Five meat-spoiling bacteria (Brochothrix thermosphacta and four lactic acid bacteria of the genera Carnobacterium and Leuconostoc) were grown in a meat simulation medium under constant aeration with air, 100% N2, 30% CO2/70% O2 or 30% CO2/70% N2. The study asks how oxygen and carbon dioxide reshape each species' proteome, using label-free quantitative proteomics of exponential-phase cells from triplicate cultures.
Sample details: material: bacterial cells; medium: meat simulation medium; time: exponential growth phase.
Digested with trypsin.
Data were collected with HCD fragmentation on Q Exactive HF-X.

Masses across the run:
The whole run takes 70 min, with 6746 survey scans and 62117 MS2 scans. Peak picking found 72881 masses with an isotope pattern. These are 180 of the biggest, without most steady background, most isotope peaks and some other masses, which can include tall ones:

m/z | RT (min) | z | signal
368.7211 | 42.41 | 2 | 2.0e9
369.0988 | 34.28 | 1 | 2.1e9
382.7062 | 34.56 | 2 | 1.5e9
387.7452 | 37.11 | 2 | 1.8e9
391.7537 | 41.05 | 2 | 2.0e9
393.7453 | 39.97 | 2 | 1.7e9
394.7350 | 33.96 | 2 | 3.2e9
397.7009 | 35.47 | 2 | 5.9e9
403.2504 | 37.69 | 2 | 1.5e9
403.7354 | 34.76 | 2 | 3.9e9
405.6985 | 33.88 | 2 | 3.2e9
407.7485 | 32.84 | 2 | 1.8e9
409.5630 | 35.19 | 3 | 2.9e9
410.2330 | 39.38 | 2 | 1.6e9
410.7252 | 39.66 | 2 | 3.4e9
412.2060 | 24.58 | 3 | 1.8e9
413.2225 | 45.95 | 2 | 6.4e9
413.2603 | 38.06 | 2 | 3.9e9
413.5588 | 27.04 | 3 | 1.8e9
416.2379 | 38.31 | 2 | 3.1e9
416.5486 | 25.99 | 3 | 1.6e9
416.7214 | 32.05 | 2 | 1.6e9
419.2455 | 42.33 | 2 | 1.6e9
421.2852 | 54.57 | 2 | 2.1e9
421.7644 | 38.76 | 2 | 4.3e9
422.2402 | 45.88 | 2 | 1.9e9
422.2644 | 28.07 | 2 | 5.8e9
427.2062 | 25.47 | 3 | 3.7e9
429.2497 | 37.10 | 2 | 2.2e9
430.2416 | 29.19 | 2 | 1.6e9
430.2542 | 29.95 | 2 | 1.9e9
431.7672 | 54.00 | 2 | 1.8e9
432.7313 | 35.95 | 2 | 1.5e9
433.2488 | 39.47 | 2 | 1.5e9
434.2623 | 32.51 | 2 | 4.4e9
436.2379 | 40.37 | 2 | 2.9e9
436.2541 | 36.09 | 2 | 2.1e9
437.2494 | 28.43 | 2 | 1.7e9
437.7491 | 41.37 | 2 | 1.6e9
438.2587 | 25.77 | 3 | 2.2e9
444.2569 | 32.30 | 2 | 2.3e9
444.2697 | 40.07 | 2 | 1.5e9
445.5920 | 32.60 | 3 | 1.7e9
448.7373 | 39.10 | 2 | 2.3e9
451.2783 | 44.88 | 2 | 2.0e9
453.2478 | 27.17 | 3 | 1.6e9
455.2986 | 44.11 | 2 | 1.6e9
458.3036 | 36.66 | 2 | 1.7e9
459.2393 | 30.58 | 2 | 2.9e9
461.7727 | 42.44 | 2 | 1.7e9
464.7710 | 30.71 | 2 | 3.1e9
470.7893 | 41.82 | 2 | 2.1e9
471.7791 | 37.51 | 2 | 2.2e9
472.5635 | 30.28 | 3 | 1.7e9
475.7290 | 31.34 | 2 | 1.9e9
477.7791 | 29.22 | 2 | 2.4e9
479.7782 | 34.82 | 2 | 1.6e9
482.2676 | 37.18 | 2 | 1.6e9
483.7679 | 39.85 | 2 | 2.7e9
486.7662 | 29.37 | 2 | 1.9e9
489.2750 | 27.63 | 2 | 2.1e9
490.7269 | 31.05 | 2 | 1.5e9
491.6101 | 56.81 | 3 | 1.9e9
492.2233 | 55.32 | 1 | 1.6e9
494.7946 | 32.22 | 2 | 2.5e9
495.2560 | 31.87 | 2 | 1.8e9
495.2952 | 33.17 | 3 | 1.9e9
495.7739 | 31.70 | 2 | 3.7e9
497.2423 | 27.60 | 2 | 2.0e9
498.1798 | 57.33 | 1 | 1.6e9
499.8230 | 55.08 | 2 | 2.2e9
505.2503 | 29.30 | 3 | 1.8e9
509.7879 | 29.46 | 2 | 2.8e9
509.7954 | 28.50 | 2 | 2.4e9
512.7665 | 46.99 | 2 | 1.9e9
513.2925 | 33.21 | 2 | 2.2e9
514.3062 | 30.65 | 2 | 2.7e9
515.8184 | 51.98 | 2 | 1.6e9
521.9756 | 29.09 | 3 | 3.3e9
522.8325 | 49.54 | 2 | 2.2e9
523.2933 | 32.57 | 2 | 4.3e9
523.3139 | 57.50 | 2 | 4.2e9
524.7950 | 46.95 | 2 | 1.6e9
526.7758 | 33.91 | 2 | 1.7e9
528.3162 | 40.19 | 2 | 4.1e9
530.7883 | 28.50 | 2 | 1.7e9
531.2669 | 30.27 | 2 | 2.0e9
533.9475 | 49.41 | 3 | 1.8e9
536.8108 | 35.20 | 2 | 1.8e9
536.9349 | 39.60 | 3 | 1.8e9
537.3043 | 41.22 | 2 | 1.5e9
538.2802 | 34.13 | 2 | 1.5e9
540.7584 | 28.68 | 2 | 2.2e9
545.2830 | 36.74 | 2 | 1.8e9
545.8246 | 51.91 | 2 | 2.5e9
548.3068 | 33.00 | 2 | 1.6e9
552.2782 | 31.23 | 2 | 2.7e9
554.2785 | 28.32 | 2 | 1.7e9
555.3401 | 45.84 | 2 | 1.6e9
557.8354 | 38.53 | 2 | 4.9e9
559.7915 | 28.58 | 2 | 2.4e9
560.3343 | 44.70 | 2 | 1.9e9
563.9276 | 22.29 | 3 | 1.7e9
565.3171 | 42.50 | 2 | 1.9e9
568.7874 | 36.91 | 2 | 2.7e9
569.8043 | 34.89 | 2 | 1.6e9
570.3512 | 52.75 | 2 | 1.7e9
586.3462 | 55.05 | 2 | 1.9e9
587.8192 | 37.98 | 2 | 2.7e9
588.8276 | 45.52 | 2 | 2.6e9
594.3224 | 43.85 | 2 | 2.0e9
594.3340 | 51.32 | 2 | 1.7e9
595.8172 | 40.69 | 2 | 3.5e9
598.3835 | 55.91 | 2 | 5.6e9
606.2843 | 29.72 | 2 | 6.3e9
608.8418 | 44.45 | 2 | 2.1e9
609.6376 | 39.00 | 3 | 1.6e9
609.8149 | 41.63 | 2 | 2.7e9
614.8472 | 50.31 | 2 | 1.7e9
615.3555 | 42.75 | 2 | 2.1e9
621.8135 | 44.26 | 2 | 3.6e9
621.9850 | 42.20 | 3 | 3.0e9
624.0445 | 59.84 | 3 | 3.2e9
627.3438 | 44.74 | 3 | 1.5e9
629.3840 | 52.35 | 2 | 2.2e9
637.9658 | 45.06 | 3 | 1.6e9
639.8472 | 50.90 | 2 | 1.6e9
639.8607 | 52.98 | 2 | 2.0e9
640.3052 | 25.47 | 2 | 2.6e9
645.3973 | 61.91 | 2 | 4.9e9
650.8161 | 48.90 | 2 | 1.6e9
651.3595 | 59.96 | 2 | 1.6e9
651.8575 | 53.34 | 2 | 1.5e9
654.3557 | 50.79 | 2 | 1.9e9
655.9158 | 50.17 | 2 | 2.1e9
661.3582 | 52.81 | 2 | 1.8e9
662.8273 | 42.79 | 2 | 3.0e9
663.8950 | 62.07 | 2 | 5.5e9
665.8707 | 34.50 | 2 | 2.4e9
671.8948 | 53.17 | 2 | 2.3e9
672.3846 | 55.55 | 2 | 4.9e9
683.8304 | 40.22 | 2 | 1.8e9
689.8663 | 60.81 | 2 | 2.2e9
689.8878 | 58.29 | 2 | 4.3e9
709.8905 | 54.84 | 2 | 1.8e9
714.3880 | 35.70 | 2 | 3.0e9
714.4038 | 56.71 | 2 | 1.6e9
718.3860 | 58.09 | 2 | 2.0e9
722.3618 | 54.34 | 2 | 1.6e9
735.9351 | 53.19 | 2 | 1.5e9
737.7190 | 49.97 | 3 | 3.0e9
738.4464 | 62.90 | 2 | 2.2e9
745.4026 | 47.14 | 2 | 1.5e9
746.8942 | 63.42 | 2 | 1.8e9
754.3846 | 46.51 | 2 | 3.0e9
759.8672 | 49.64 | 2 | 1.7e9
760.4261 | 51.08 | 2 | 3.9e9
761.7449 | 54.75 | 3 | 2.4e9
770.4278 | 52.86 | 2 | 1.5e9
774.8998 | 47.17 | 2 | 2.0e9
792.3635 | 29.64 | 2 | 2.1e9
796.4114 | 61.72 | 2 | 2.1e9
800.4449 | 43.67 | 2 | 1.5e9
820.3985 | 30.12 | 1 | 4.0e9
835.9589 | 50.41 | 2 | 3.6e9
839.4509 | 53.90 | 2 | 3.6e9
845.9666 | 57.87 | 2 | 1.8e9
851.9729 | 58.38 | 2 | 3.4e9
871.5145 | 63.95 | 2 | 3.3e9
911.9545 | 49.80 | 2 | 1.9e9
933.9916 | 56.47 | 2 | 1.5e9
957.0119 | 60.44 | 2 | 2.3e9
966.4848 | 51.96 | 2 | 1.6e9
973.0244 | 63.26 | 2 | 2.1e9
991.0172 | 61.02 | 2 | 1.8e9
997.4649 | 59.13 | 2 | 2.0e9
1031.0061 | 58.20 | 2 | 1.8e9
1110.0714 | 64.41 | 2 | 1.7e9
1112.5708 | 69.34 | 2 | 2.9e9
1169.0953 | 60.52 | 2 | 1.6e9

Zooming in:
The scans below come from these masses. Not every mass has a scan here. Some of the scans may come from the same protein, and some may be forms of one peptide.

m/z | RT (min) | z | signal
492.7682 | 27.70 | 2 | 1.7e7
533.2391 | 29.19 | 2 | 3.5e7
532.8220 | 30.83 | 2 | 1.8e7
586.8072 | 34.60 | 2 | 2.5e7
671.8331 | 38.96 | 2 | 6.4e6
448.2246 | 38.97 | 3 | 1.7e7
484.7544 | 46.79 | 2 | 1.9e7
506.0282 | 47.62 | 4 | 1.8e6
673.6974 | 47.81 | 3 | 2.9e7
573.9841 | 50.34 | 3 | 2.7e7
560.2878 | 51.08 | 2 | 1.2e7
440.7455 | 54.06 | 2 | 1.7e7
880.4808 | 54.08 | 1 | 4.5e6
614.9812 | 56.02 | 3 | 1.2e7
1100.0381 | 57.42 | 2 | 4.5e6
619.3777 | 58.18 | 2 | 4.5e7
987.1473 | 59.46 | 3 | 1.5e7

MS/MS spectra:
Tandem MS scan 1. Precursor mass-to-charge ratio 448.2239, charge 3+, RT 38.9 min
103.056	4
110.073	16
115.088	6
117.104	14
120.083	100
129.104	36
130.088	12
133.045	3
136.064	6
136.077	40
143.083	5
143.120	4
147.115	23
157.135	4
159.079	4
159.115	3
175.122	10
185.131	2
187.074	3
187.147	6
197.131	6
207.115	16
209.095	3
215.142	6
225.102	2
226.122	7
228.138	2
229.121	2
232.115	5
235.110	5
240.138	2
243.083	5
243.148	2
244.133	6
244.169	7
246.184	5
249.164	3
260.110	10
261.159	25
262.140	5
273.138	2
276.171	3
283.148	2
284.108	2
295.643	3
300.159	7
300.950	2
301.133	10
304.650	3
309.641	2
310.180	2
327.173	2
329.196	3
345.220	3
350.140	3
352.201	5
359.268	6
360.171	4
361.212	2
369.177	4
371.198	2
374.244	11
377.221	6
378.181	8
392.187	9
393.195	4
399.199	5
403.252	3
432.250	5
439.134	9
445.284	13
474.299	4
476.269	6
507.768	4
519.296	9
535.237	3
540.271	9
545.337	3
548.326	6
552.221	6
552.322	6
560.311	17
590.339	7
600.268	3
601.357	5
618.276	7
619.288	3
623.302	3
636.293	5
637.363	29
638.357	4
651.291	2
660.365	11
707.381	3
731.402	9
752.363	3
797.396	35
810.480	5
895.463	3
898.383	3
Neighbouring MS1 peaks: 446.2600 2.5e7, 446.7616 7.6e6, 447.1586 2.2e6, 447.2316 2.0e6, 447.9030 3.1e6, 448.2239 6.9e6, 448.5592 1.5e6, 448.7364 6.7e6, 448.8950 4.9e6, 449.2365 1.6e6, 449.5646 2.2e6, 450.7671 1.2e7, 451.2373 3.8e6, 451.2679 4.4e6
Candidates:
  FYHSTFDAINK [99%]
From: Acetate--CoA ligase (CKN69_03055, A0A7Z8D253)
Annotation: 147.115 [y(1)]; 261.159 [y(2)]; 374.244 [y(3)]; 445.284 [y(4)]; 560.311 [y(5)]; 707.381 [y(6)]; 895.463 [y(8)]; 399.199 [y(10)(3+)]; 535.237 [b(4)]; 898.383 [b(7)]; 129.104 [y(1)-H2O]; 130.088 [y(1)-NH3]; 243.148 [y(2)-H2O]; 244.133 [y(2)-NH3]; 618.276 [b(5)-H2O]; 309.641 [b(5)-H2O(2+)]; 283.148 [a(2)]; 300.159 [internal DAI]; 110.073 [imm(H)]; 120.083 [imm(F)]; 136.077 [imm(Y)]
Likely co-fragmented peptide: VC[Carbamidomethyl]YDLVK (2+, m/z 448.74): 246.184 [y(2)]; 260.110 [b(2)]; 359.268 [y(3)]; 474.299 [y(4)]; 637.363 [y(5)]; 651.291 [b(5)]; 797.396 [y(6)]

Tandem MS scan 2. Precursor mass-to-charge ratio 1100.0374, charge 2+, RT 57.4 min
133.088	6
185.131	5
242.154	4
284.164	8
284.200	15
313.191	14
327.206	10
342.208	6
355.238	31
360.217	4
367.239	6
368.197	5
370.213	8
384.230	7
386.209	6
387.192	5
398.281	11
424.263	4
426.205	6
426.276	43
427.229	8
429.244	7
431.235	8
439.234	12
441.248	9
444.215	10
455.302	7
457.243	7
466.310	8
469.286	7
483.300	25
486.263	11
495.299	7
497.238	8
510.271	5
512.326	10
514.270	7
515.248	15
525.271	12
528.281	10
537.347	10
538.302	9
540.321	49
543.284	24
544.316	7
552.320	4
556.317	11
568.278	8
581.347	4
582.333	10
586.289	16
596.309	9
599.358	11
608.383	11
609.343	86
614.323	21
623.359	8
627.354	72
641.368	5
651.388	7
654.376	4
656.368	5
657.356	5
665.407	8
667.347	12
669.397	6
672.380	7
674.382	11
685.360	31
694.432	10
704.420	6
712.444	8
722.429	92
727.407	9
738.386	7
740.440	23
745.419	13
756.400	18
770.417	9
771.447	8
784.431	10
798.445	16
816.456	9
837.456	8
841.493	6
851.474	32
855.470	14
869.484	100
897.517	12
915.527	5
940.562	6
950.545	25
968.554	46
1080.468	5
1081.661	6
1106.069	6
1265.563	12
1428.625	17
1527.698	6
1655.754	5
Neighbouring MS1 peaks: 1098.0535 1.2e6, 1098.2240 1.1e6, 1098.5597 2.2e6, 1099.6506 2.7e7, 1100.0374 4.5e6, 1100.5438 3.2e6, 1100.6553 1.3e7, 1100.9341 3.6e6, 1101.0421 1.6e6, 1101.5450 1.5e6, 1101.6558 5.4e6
Candidates:
  SPVFLQVYGQSEC[Carbamidomethyl]GPMIMR [90%]
From: Acetate--CoA ligase (CKN69_03055, A0A7Z8D253)
Annotation: 1080.468 [y(9)]; 1265.563 [y(11)]; 1428.625 [y(12)]; 1527.698 [y(13)]; 1655.754 [y(14)]; 284.164 [b(3)]; 431.235 [b(4)]; 544.316 [b(5)]; 672.380 [b(6)]; 771.447 [b(7)]; 654.376 [b(6)-H2O]

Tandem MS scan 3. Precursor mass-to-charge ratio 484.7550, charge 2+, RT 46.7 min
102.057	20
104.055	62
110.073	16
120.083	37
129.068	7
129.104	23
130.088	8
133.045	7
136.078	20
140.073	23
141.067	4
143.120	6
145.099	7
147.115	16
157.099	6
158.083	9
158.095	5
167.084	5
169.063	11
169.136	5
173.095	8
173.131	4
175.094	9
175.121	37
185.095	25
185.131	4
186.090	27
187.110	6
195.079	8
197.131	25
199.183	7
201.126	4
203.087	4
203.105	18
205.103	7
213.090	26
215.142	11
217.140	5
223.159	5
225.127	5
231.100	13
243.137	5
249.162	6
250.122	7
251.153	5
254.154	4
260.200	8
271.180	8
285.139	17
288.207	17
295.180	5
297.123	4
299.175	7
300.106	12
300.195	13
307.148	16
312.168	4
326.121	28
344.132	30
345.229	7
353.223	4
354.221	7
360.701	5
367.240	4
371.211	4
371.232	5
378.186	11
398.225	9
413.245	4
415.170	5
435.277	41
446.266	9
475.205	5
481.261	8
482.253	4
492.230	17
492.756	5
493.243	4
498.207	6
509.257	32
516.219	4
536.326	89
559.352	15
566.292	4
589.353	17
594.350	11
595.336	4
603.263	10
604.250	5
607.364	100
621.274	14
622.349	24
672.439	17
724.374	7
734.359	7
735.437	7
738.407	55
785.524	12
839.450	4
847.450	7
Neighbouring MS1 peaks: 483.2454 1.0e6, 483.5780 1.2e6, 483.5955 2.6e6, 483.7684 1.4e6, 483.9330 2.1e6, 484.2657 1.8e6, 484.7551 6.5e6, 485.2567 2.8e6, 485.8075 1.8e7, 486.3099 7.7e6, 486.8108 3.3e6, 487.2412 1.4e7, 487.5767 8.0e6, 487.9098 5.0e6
Candidates:
  ETMATFLR [99%]
From: Acetate--CoA ligase (CKN69_03055, A0A7Z8D253)
Annotation: 175.121 [y(1)]; 288.207 [y(2)]; 435.277 [y(3)]; 536.326 [y(4)]; 607.364 [y(5)]; 738.407 [y(6)]; 839.450 [y(7)]; 231.100 [b(2)]; 158.095 [y(1)-NH3]; 271.180 [y(2)-NH3]; 589.353 [y(5)-H2O]; 295.180 [y(5)-H2O(2+)]; 360.701 [y(6)-H2O(2+)]; 213.090 [b(2)-H2O]; 344.132 [b(3)-H2O]; 415.170 [b(4)-H2O]; 516.219 [b(5)-H2O]; 102.057 [a(1)]; 203.105 [a(2)]; 145.099 [internal AT-CO]; 173.095 [internal AT]; 175.094 [internal MA-CO]; 203.087 [internal MA]; 104.055 [imm(M)]; 120.083 [imm(F)]

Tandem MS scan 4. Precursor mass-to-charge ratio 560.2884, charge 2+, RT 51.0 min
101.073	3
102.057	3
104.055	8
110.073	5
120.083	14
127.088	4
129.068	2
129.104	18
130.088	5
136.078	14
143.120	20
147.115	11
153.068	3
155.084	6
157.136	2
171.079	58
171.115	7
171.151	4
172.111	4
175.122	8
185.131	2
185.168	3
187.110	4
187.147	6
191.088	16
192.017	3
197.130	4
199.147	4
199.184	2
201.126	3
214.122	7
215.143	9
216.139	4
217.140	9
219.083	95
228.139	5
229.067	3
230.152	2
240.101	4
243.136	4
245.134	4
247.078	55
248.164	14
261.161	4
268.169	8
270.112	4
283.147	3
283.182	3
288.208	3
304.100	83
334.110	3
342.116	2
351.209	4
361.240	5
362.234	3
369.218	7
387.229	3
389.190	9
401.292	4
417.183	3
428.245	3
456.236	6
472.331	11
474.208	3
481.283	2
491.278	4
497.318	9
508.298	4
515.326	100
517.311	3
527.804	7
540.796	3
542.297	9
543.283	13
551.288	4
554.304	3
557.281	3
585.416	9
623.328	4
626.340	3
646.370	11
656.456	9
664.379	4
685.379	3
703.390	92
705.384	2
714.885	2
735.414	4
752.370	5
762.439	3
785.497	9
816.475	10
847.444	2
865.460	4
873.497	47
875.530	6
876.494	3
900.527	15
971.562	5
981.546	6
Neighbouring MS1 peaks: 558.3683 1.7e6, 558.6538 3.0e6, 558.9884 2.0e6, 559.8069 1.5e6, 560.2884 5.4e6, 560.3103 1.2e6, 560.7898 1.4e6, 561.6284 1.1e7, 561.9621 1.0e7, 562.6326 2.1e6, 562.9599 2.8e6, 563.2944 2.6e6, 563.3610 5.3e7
Candidates:
  DMGIGMPGLTK [99%]
From: Acetate--CoA ligase (CKN69_03055, A0A7Z8D253)
Annotation: 147.115 [y(1)]; 248.164 [y(2)]; 515.326 [y(5)]; 646.370 [y(6)]; 703.390 [y(7)]; 816.475 [y(8)]; 873.497 [y(9)]; 247.078 [b(2)]; 304.100 [b(3)]; 417.183 [b(4)]; 474.208 [b(5)]; 129.104 [y(1)-H2O]; 130.088 [y(1)-NH3]; 230.152 [y(2)-H2O]; 497.318 [y(5)-H2O]; 685.379 [y(7)-H2O]; 428.245 [y(9)-H2O(2+)]; 229.067 [b(2)-H2O]; 219.083 [a(2)]; 389.190 [a(4)]; 551.288 [prec-H2O(2+)]; 127.088 [internal PG-CO]; 143.120 [internal GI-CO]; 155.084 [internal PG]; 171.115 [internal GI]; 187.147 [internal LT-CO]; 197.130 [internal LT-H2O]; 215.143 [internal LT]; 228.139 [internal GIG]; 268.169 [internal PGL]; 369.218 [internal PGLT]; 104.055 [imm(M)]

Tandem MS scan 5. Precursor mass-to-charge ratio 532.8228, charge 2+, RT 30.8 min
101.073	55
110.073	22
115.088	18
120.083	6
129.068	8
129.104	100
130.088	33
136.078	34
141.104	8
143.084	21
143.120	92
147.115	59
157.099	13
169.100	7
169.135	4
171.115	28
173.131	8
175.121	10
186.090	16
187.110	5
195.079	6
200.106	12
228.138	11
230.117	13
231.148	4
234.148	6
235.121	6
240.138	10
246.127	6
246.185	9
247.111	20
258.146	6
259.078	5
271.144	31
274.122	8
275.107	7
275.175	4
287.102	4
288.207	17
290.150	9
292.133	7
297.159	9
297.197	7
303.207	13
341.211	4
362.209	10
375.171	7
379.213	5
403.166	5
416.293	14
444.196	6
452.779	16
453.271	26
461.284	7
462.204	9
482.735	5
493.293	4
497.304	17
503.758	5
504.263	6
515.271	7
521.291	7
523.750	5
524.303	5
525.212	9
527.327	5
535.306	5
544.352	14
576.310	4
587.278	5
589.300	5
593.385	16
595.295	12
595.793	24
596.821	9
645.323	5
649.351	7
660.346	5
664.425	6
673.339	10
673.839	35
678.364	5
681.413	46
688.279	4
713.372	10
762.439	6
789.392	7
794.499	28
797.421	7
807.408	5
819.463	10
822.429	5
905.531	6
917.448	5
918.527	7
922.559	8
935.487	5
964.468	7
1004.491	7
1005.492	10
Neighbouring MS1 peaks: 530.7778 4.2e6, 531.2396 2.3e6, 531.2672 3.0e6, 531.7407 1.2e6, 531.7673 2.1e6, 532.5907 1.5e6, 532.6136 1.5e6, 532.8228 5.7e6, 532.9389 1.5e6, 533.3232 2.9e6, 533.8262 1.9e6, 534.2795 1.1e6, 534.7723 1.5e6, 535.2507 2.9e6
Candidates:
  AAQLHQLGVK [99%]
From: Acetate--CoA ligase (CKN69_03055, A0A7Z8D253)
Annotation: 147.115 [y(1)]; 246.185 [y(2)]; 303.207 [y(3)]; 416.293 [y(4)]; 544.352 [y(5)]; 681.413 [y(6)]; 341.211 [y(6)(2+)]; 794.499 [y(7)]; 922.559 [y(8)]; 497.304 [y(9)(2+)]; 143.084 [b(2)]; 271.144 [b(3)]; 521.291 [b(5)]; 649.351 [b(6)]; 762.439 [b(7)]; 819.463 [b(8)]; 918.527 [b(9)]; 129.104 [y(1)-H2O]; 130.088 [y(1)-NH3]; 527.327 [y(5)-NH3]; 905.531 [y(8)-NH3]; 453.271 [y(8)-NH3(2+)]; 504.263 [b(5)-NH3]; 115.088 [a(2)]; 493.293 [a(5)]; 379.213 [internal QLH]; 101.073 [imm(Q)]; 110.073 [imm(H)]

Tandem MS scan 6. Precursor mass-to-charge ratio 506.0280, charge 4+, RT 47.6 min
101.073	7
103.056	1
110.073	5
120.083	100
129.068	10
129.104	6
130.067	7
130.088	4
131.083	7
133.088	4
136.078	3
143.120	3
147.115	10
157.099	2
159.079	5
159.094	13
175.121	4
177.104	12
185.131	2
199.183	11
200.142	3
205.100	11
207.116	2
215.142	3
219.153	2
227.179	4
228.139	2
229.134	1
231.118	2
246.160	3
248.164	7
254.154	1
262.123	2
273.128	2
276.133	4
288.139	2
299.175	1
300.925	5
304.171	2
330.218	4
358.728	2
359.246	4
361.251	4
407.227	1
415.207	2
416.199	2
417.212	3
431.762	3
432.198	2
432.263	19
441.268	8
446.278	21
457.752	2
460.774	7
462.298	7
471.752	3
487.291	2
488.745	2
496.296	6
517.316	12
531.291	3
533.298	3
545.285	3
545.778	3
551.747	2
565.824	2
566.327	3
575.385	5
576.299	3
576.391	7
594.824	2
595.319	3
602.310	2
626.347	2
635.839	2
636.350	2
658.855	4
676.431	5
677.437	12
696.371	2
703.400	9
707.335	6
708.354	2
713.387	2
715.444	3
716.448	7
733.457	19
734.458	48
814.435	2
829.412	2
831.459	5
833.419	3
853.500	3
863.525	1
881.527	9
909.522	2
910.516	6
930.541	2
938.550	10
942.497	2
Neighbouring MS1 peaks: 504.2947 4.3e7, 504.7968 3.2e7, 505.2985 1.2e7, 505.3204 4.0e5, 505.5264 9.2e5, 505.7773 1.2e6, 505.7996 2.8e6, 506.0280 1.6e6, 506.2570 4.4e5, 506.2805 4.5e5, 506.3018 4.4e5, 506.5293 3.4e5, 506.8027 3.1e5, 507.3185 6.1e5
Candidates:
  ILETHPNHFVQWASLAR via the M+2 peak [99%]
From: Acetate--CoA ligase (CKN69_03055, A0A7Z8D253)
Annotation: 175.121 [y(1)]; 246.160 [y(2)]; 359.246 [y(3)]; 446.278 [y(4)]; 517.316 [y(5)]; 703.400 [y(6)]; 831.459 [y(7)]; 713.387 [y(12)(2+)]; 227.179 [b(2)]; 942.497 [b(8)]; 471.752 [b(8)(2+)]; 545.285 [b(9)(2+)]; 594.824 [b(10)(2+)]; 658.855 [b(11)(2+)]; 229.134 [y(2)-NH3]; 814.435 [y(7)-NH3]; 407.227 [y(7)-H2O(2+)]; 199.183 [a(2)]; 101.073 [imm(Q)]; 110.073 [imm(H)]; 120.083 [imm(F)]; 159.094 [imm(W)]

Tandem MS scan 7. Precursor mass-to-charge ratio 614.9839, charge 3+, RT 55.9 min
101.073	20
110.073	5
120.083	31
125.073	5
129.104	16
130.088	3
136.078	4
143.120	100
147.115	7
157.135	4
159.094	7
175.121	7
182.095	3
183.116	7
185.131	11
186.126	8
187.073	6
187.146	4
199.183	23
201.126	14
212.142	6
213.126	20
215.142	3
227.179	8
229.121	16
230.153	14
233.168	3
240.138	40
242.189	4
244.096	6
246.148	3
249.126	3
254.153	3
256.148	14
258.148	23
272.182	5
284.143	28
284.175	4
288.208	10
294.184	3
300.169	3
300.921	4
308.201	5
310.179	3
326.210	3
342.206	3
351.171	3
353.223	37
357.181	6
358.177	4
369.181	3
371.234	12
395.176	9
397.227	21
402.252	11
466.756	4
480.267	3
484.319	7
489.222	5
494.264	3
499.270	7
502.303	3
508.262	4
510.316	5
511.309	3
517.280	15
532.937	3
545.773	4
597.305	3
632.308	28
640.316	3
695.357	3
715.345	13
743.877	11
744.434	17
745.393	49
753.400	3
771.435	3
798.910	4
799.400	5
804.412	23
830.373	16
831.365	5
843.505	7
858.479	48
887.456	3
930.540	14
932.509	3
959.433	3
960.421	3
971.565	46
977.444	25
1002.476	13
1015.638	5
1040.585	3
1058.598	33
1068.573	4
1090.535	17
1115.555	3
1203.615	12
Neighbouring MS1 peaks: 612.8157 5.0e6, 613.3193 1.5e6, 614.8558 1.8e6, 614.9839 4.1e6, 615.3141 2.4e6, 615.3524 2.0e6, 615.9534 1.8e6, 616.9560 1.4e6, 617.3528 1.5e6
Candidates:
  LDQPWLLFDSETNHK [99%]
From: Acetate--CoA ligase (CKN69_03055, A0A7Z8D253)
Annotation: 147.115 [y(1)]; 284.175 [y(2)]; 499.270 [y(4)]; 715.345 [y(6)]; 358.177 [y(6)(2+)]; 830.373 [y(7)]; 977.444 [y(8)]; 489.222 [y(8)(2+)]; 1090.535 [y(9)]; 545.773 [y(9)(2+)]; 1203.615 [y(10)]; 695.357 [y(11)(2+)]; 743.877 [y(12)(2+)]; 229.121 [b(2)]; 357.181 [b(3)]; 640.316 [b(5)]; 753.400 [b(6)]; 129.104 [y(1)-H2O]; 130.088 [y(1)-NH3]; 959.433 [y(8)-H2O]; 960.421 [y(8)-NH3]; 798.910 [y(13)-H2O(2+)]; 799.400 [y(13)-NH3(2+)]; 201.126 [a(2)]; 397.227 [internal PWL]; 510.316 [internal PWLL]; 101.073 [imm(Q)]; 110.073 [imm(H)]; 120.083 [imm(F)]; 159.094 [imm(W)]
Likely co-fragmented peptide: IIDYMVAEFK (2+, m/z 614.83): 227.179 [b(2)]; 294.184 [y(2)]; 342.206 [b(3)]; 494.264 [y(4)]; 1002.476 [y(8)]; 1115.555 [y(9)]

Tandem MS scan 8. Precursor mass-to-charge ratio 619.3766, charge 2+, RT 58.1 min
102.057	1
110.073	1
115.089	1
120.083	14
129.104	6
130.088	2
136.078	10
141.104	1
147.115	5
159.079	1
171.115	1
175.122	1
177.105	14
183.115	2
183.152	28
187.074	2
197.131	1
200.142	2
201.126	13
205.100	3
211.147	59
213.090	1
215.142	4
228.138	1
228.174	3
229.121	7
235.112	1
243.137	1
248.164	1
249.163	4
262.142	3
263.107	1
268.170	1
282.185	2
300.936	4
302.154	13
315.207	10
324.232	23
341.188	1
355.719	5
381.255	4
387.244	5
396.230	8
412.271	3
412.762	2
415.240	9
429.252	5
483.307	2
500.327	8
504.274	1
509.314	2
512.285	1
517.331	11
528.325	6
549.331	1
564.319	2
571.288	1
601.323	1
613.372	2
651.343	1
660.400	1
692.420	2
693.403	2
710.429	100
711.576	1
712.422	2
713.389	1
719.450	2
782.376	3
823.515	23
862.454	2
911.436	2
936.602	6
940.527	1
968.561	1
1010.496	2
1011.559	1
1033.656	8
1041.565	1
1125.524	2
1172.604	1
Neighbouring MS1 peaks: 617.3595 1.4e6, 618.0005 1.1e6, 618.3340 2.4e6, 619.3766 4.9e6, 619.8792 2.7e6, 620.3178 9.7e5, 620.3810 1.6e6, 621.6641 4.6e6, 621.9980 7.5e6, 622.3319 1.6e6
Candidates:
  GFPLLPIANPAK [99%]
From: Acetate--CoA ligase (CKN69_03055, A0A7Z8D253)
Annotation: 147.115 [y(1)]; 315.207 [y(3)]; 429.252 [y(4)]; 613.372 [y(6)]; 710.429 [y(7)]; 355.719 [y(7)(2+)]; 823.515 [y(8)]; 936.602 [y(9)]; 1033.656 [y(10)]; 517.331 [y(10)(2+)]; 205.100 [b(2)]; 302.154 [b(3)]; 415.240 [b(4)]; 528.325 [b(5)]; 129.104 [y(1)-H2O]; 130.088 [y(1)-NH3]; 200.142 [y(2)-H2O]; 201.126 [y(2)-NH3]; 693.403 [y(7)-NH3]; 177.105 [a(2)]; 387.244 [a(4)]; 500.327 [a(5)]; 183.152 [internal PL-CO]; 211.147 [internal PL]; 282.185 [internal PIA]; 324.232 [internal PLL]; 396.230 [internal PIAN]; 564.319 [internal PIANPA]; 120.083 [imm(F)]

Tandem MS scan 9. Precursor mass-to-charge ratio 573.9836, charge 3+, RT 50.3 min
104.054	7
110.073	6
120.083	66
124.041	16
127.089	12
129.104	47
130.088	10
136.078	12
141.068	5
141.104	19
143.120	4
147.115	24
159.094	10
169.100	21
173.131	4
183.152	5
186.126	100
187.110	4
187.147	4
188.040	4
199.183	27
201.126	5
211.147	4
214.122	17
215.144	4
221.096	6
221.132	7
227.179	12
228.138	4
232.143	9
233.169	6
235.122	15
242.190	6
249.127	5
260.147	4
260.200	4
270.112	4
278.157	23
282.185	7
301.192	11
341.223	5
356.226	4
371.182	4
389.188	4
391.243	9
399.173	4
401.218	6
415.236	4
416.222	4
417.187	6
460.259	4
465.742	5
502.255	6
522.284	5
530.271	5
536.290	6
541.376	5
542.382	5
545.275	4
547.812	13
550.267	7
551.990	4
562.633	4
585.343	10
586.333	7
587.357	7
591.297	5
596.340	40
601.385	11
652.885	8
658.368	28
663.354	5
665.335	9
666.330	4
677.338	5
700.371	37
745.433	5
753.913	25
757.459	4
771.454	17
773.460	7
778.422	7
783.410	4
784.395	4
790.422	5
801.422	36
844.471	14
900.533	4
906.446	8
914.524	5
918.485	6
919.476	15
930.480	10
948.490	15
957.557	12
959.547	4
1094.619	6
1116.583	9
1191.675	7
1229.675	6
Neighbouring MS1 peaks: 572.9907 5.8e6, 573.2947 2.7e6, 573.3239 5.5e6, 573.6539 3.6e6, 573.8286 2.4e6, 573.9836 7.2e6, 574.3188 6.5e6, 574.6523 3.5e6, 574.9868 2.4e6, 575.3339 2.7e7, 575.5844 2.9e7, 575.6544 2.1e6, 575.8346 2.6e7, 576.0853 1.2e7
Candidates:
  NVSDLPHINEPIIMK [99%]
From: Acetate--CoA ligase (CKN69_03055, A0A7Z8D253)
Annotation: 147.115 [y(1)]; 278.157 [y(2)]; 391.243 [y(3)]; 601.385 [y(5)]; 301.192 [y(5)(2+)]; 844.471 [y(7)]; 957.557 [y(8)]; 1094.619 [y(9)]; 547.812 [y(9)(2+)]; 1191.675 [y(10)]; 596.340 [y(10)(2+)]; 652.885 [y(11)(2+)]; 753.913 [y(13)(2+)]; 214.122 [b(2)]; 129.104 [y(1)-H2O]; 130.088 [y(1)-NH3]; 260.147 [y(2)-H2O]; 186.126 [a(2)]; 591.297 [internal PHINE]; 104.054 [imm(M)]; 110.073 [imm(H)]

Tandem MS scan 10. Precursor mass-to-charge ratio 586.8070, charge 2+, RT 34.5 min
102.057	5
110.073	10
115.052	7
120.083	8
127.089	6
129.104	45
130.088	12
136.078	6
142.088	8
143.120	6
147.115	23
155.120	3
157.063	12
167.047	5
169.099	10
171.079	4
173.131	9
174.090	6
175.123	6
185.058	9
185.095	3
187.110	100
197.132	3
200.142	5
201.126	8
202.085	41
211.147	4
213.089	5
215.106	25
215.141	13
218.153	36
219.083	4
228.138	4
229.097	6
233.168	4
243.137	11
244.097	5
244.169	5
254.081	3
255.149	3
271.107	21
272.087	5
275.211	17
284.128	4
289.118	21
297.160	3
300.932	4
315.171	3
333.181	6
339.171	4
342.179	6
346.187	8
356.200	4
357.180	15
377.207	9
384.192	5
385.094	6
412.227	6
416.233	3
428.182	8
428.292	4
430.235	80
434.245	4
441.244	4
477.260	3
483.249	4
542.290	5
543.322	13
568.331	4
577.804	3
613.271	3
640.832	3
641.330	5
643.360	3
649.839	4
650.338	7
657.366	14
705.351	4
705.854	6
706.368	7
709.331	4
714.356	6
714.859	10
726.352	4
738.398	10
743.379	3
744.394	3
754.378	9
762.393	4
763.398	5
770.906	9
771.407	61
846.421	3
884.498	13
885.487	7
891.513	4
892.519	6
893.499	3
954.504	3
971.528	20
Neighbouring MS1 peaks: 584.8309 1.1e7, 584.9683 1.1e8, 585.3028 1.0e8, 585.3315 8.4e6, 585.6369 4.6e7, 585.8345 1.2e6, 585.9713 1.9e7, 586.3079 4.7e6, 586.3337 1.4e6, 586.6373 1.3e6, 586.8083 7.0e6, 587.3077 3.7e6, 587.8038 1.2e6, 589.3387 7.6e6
Candidates:
  SNSLNNLPDAK [99%]
From: Acetate--CoA ligase (CKN69_03055, A0A7Z8D253)
Annotation: 147.115 [y(1)]; 218.153 [y(2)]; 333.181 [y(3)]; 430.235 [y(4)]; 543.322 [y(5)]; 657.366 [y(6)]; 771.407 [y(7)]; 884.498 [y(8)]; 971.528 [y(9)]; 202.085 [b(2)]; 289.118 [b(3)]; 743.379 [b(7)]; 129.104 [y(1)-H2O]; 130.088 [y(1)-NH3]; 200.142 [y(2)-H2O]; 201.126 [y(2)-NH3]; 315.171 [y(3)-H2O]; 412.227 [y(4)-H2O]; 754.378 [y(7)-NH3]; 377.207 [y(7)-H2O(2+)]; 954.504 [y(9)-NH3]; 477.260 [y(9)-H2O(2+)]; 185.058 [b(2)-NH3]; 271.107 [b(3)-H2O]; 384.192 [b(4)-H2O]; 613.271 [b(6)-NH3]; 726.352 [b(7)-NH3]; 174.090 [a(2)]; 577.804 [prec-H2O(2+)]; 185.095 [internal PD-CO]; 211.147 [internal LP]; 213.089 [internal PD]; 228.138 [internal LN]; 229.097 [internal NN]; 284.128 [internal PDA]; 342.179 [internal LNN]

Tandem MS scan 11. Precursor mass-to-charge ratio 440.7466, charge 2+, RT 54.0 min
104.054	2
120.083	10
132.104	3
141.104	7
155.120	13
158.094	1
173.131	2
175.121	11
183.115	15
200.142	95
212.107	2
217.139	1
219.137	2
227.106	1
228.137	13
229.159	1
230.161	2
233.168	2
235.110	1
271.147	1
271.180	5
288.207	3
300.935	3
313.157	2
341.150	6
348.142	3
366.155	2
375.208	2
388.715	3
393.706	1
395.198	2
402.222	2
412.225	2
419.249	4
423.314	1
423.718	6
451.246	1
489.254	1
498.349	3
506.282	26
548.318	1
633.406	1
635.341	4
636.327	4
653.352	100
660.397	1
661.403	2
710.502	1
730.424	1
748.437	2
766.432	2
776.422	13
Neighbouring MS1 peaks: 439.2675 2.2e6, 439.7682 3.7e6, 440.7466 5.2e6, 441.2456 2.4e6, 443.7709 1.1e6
Candidates:
  NIFSMIR [99%]
From: Acetate--CoA ligase (CKN69_03055, A0A7Z8D253)
Annotation: 175.121 [y(1)]; 288.207 [y(2)]; 419.249 [y(3)]; 506.282 [y(4)]; 653.352 [y(5)]; 766.432 [y(6)]; 228.137 [b(2)]; 375.208 [b(3)]; 158.094 [y(1)-NH3]; 271.180 [y(2)-NH3]; 402.222 [y(3)-NH3]; 489.254 [y(4)-NH3]; 635.341 [y(5)-H2O]; 636.327 [y(5)-NH3]; 200.142 [a(2)]; 235.110 [internal FS]; 348.142 [internal FSM-H2O]; 366.155 [internal FSM]; 104.054 [imm(M)]; 120.083 [imm(F)]

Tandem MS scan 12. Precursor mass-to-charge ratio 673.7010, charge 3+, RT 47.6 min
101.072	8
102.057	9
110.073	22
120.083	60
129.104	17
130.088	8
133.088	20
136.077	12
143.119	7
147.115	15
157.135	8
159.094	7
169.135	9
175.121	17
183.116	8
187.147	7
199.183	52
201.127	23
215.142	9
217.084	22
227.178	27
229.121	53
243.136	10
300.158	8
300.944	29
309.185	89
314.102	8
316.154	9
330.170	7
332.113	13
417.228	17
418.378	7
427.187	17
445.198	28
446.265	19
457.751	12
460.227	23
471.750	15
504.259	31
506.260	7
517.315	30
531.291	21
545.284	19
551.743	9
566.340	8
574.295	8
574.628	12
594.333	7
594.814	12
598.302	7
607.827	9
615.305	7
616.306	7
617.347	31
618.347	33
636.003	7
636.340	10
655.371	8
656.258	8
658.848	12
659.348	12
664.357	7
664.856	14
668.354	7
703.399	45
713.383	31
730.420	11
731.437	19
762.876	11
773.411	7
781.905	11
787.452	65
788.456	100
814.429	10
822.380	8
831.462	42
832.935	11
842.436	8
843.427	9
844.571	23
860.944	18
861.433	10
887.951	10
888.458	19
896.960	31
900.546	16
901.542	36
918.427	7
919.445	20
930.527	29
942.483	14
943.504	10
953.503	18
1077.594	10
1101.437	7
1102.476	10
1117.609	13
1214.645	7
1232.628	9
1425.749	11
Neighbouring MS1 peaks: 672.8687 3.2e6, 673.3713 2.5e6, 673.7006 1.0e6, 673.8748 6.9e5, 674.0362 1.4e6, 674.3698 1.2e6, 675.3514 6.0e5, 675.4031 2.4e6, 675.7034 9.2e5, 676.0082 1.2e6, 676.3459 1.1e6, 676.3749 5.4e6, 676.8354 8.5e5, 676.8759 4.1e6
Candidates:
  ILETHPNHFVQWASLAR [99%]
From: Acetate--CoA ligase (CKN69_03055, A0A7Z8D253)
Annotation: 175.121 [y(1)]; 517.315 [y(5)]; 703.399 [y(6)]; 831.462 [y(7)]; 930.527 [y(8)]; 1077.594 [y(9)]; 1214.645 [y(10)]; 607.827 [y(10)(2+)]; 664.856 [y(11)(2+)]; 1425.749 [y(12)]; 713.383 [y(12)(2+)]; 781.905 [y(13)(2+)]; 896.960 [y(15)(2+)]; 953.503 [y(16)(2+)]; 636.003 [y(16)(3+)]; 227.178 [b(2)]; 594.333 [b(5)]; 942.483 [b(8)]; 471.750 [b(8)(2+)]; 545.284 [b(9)(2+)]; 594.814 [b(10)(2+)]; 658.848 [b(11)(2+)]; 814.429 [y(7)-NH3]; 887.951 [y(15)-H2O(2+)]; 199.183 [a(2)]; 566.340 [a(5)]; 101.072 [imm(Q)]; 102.057 [imm(E)]; 110.073 [imm(H)]; 120.083 [imm(F)]; 159.094 [imm(W)]; 636.340 [y(16)(3+) M+1]; 659.348 [b(11)(2+) M+1]; 888.458 [y(15)-H2O(2+) M+1]

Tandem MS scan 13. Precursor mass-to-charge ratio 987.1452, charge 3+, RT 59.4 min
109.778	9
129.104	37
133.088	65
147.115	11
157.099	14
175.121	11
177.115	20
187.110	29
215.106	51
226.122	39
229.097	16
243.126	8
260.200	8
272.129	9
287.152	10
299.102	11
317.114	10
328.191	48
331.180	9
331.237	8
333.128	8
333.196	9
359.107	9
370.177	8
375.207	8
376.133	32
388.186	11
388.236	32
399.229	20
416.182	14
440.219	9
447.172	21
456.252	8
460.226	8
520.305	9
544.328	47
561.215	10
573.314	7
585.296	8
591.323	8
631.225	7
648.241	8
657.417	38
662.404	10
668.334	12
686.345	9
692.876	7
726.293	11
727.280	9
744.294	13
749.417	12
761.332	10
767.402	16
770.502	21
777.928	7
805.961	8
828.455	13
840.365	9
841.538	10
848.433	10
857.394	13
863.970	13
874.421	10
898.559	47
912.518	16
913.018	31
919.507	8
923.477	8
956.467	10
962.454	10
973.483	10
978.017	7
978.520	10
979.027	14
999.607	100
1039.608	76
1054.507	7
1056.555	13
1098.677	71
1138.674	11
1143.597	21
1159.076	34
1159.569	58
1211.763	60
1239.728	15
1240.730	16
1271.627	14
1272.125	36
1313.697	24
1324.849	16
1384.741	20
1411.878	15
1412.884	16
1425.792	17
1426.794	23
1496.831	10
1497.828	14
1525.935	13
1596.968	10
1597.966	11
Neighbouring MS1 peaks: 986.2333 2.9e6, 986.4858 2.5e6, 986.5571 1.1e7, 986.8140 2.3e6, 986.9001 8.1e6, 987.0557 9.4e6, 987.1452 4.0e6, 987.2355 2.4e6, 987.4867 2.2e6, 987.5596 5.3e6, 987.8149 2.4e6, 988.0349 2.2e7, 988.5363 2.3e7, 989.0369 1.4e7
Candidates:
  GVDGSPQPILAVNEDKEMDWEQWWK via the M+2 peak [45%]
  GVDGSPQPILAVN[Deamidated]EDKEMDWEQWWK via the M+1 peak [15%]
A deamidated peptide is hard to tell from a heavier isotope of the unmodified one.
From: Acetate--CoA ligase (CKN69_03055, A0A7Z8D253), if the peptide is right
Annotation under the best match: 147.115 [y(1)]; 333.196 [y(2)]; 962.454 [y(6)]; 1159.076 [y(18)(2+)]; 1271.627 [y(20)(2+)]; 157.099 [b(2)]; 272.129 [b(3)]; 416.182 [b(5)]; 129.104 [a(2)]; 388.186 [a(5)]; 1159.569 [y(18)(2+) M+1]; 1272.125 [y(20)(2+) M+1]

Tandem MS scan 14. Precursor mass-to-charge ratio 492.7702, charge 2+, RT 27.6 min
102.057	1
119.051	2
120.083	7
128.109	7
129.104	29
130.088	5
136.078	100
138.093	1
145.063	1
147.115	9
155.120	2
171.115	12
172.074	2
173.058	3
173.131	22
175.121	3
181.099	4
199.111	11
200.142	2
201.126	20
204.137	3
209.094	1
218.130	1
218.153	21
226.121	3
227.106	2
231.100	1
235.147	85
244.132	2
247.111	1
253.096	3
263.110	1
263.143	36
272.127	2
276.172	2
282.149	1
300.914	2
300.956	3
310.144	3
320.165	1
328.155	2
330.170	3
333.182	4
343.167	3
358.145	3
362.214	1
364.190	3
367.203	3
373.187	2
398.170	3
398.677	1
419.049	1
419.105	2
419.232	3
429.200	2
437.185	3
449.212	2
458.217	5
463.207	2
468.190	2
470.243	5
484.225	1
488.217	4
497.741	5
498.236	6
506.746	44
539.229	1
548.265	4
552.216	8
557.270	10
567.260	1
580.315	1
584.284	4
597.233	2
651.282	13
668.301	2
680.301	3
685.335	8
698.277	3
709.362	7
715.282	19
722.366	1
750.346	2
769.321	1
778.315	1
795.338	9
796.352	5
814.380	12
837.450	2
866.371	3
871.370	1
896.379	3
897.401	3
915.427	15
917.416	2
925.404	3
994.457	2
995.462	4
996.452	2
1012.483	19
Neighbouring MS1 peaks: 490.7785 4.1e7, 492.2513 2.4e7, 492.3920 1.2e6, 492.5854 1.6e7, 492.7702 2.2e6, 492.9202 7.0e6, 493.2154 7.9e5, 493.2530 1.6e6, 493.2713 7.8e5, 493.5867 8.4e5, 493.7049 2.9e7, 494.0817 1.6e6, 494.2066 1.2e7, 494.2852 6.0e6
Candidates:
  FKENVYGK [99%]
From: Acetate--CoA ligase (CKN69_03055, A0A7Z8D253)
Annotation: 147.115 [y(1)]; 204.137 [y(2)]; 367.203 [y(3)]; 580.315 [y(5)]; 709.362 [y(6)]; 837.450 [y(7)]; 419.232 [y(7)(2+)]; 276.172 [b(2)]; 129.104 [y(1)-H2O]; 130.088 [y(1)-NH3]; 282.149 [y(5)-NH3(2+)]; 320.165 [internal VYG]; 343.167 [internal ENV]; 102.057 [imm(E)]; 120.083 [imm(F)]; 136.078 [imm(Y)]
Likely co-fragmented peptide: VYVTPTETNHDAK (3+, m/z 492.25): 218.153 [y(2)]; 263.143 [b(2)]; 333.182 [y(3)]; 362.214 [b(3)]; 470.243 [y(4)]; 584.284 [y(5)]; 685.335 [y(6)]; 814.380 [y(7)]; 915.427 [y(8)]; 1012.483 [y(9)]

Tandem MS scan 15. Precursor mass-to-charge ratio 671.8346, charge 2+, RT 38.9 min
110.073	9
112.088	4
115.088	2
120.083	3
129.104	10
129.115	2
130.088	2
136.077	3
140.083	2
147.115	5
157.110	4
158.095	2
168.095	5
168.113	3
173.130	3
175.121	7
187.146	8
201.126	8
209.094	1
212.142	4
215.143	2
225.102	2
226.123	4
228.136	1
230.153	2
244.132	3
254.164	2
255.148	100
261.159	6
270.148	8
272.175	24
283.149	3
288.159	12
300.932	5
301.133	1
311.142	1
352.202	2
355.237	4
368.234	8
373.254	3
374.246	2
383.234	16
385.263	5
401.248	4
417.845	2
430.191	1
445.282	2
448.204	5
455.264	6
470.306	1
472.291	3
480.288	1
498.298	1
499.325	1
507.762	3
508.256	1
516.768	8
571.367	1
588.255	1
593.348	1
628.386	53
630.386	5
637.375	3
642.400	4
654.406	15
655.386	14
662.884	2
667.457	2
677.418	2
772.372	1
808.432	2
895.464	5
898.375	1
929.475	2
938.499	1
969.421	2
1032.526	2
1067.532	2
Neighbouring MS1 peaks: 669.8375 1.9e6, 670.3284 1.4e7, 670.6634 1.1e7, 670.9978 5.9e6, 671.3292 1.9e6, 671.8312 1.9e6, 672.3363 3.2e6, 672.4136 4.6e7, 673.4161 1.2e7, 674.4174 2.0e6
Same neutral mass as scan 1, in a different charge state and at about the same time. Shared peaks include scan 1's b(7), y(1), y(2), y(3), y(4) and y(8).
Candidates:
  FYHSTFDAINK [99%]
From: Acetate--CoA ligase (CKN69_03055, A0A7Z8D253)
Annotation: 147.115 [y(1)]; 261.159 [y(2)]; 374.246 [y(3)]; 445.282 [y(4)]; 808.432 [y(7)]; 895.464 [y(8)]; 1032.526 [y(9)]; 516.768 [y(9)(2+)]; 311.142 [b(2)]; 448.204 [b(3)]; 898.375 [b(7)]; 969.421 [b(8)]; 129.104 [y(1)-H2O]; 130.088 [y(1)-NH3]; 244.132 [y(2)-NH3]; 507.762 [y(9)-H2O(2+)]; 508.256 [y(9)-NH3(2+)]; 430.191 [b(3)-H2O]; 283.149 [a(2)]; 110.073 [imm(H)]; 120.083 [imm(F)]; 136.077 [imm(Y)]

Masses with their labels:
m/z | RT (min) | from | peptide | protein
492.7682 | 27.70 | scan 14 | FKENVYGK | Acetate--CoA ligase (A0A7Z8D253)
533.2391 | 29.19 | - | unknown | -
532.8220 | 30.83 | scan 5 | AAQLHQLGVK | Acetate--CoA ligase (A0A7Z8D253)
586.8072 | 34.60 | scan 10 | SNSLNNLPDAK | Acetate--CoA ligase (A0A7Z8D253)
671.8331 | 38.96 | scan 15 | FYHSTFDAINK | Acetate--CoA ligase (A0A7Z8D253)
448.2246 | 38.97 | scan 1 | FYHSTFDAINK | Acetate--CoA ligase (A0A7Z8D253)
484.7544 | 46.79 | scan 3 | ETMATFLR | Acetate--CoA ligase (A0A7Z8D253)
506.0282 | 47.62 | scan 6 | ILETHPNHFVQWASLAR via the M+2 peak | Acetate--CoA ligase (A0A7Z8D253)
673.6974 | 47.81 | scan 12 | ILETHPNHFVQWASLAR | Acetate--CoA ligase (A0A7Z8D253)
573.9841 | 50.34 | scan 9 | NVSDLPHINEPIIMK | Acetate--CoA ligase (A0A7Z8D253)
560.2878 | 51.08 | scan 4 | DMGIGMPGLTK | Acetate--CoA ligase (A0A7Z8D253)
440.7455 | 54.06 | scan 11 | NIFSMIR | Acetate--CoA ligase (A0A7Z8D253)
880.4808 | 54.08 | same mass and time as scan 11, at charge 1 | NIFSMIR | Acetate--CoA ligase (A0A7Z8D253)
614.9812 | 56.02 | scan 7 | LDQPWLLFDSETNHK | Acetate--CoA ligase (A0A7Z8D253)
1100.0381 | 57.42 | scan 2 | SPVFLQVYGQSEC[Carbamidomethyl]GPMIMR | Acetate--CoA ligase (A0A7Z8D253)
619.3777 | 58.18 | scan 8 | GFPLLPIANPAK | Acetate--CoA ligase (A0A7Z8D253)
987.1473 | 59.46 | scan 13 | GVDGSPQPILAVNEDKEMDWEQWWK via the M+2 peak (only a guess) | Acetate--CoA ligase (A0A7Z8D253), if the peptide is right

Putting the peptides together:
- Scans 1, 2, 3, 4, 5, 6, 7, 8, 9, 10, 11, 12, 14 and 15: 12 peptides of Acetate--CoA ligase (CKN69_03055, A0A7Z8D253). These scans cover residues 55-64, 112-137, 195-201, 228-239, 253-269, 280-298, 304-322, 336-346, 383-390 and 469-483 of its 507 residues. Scan 13 may belong here too.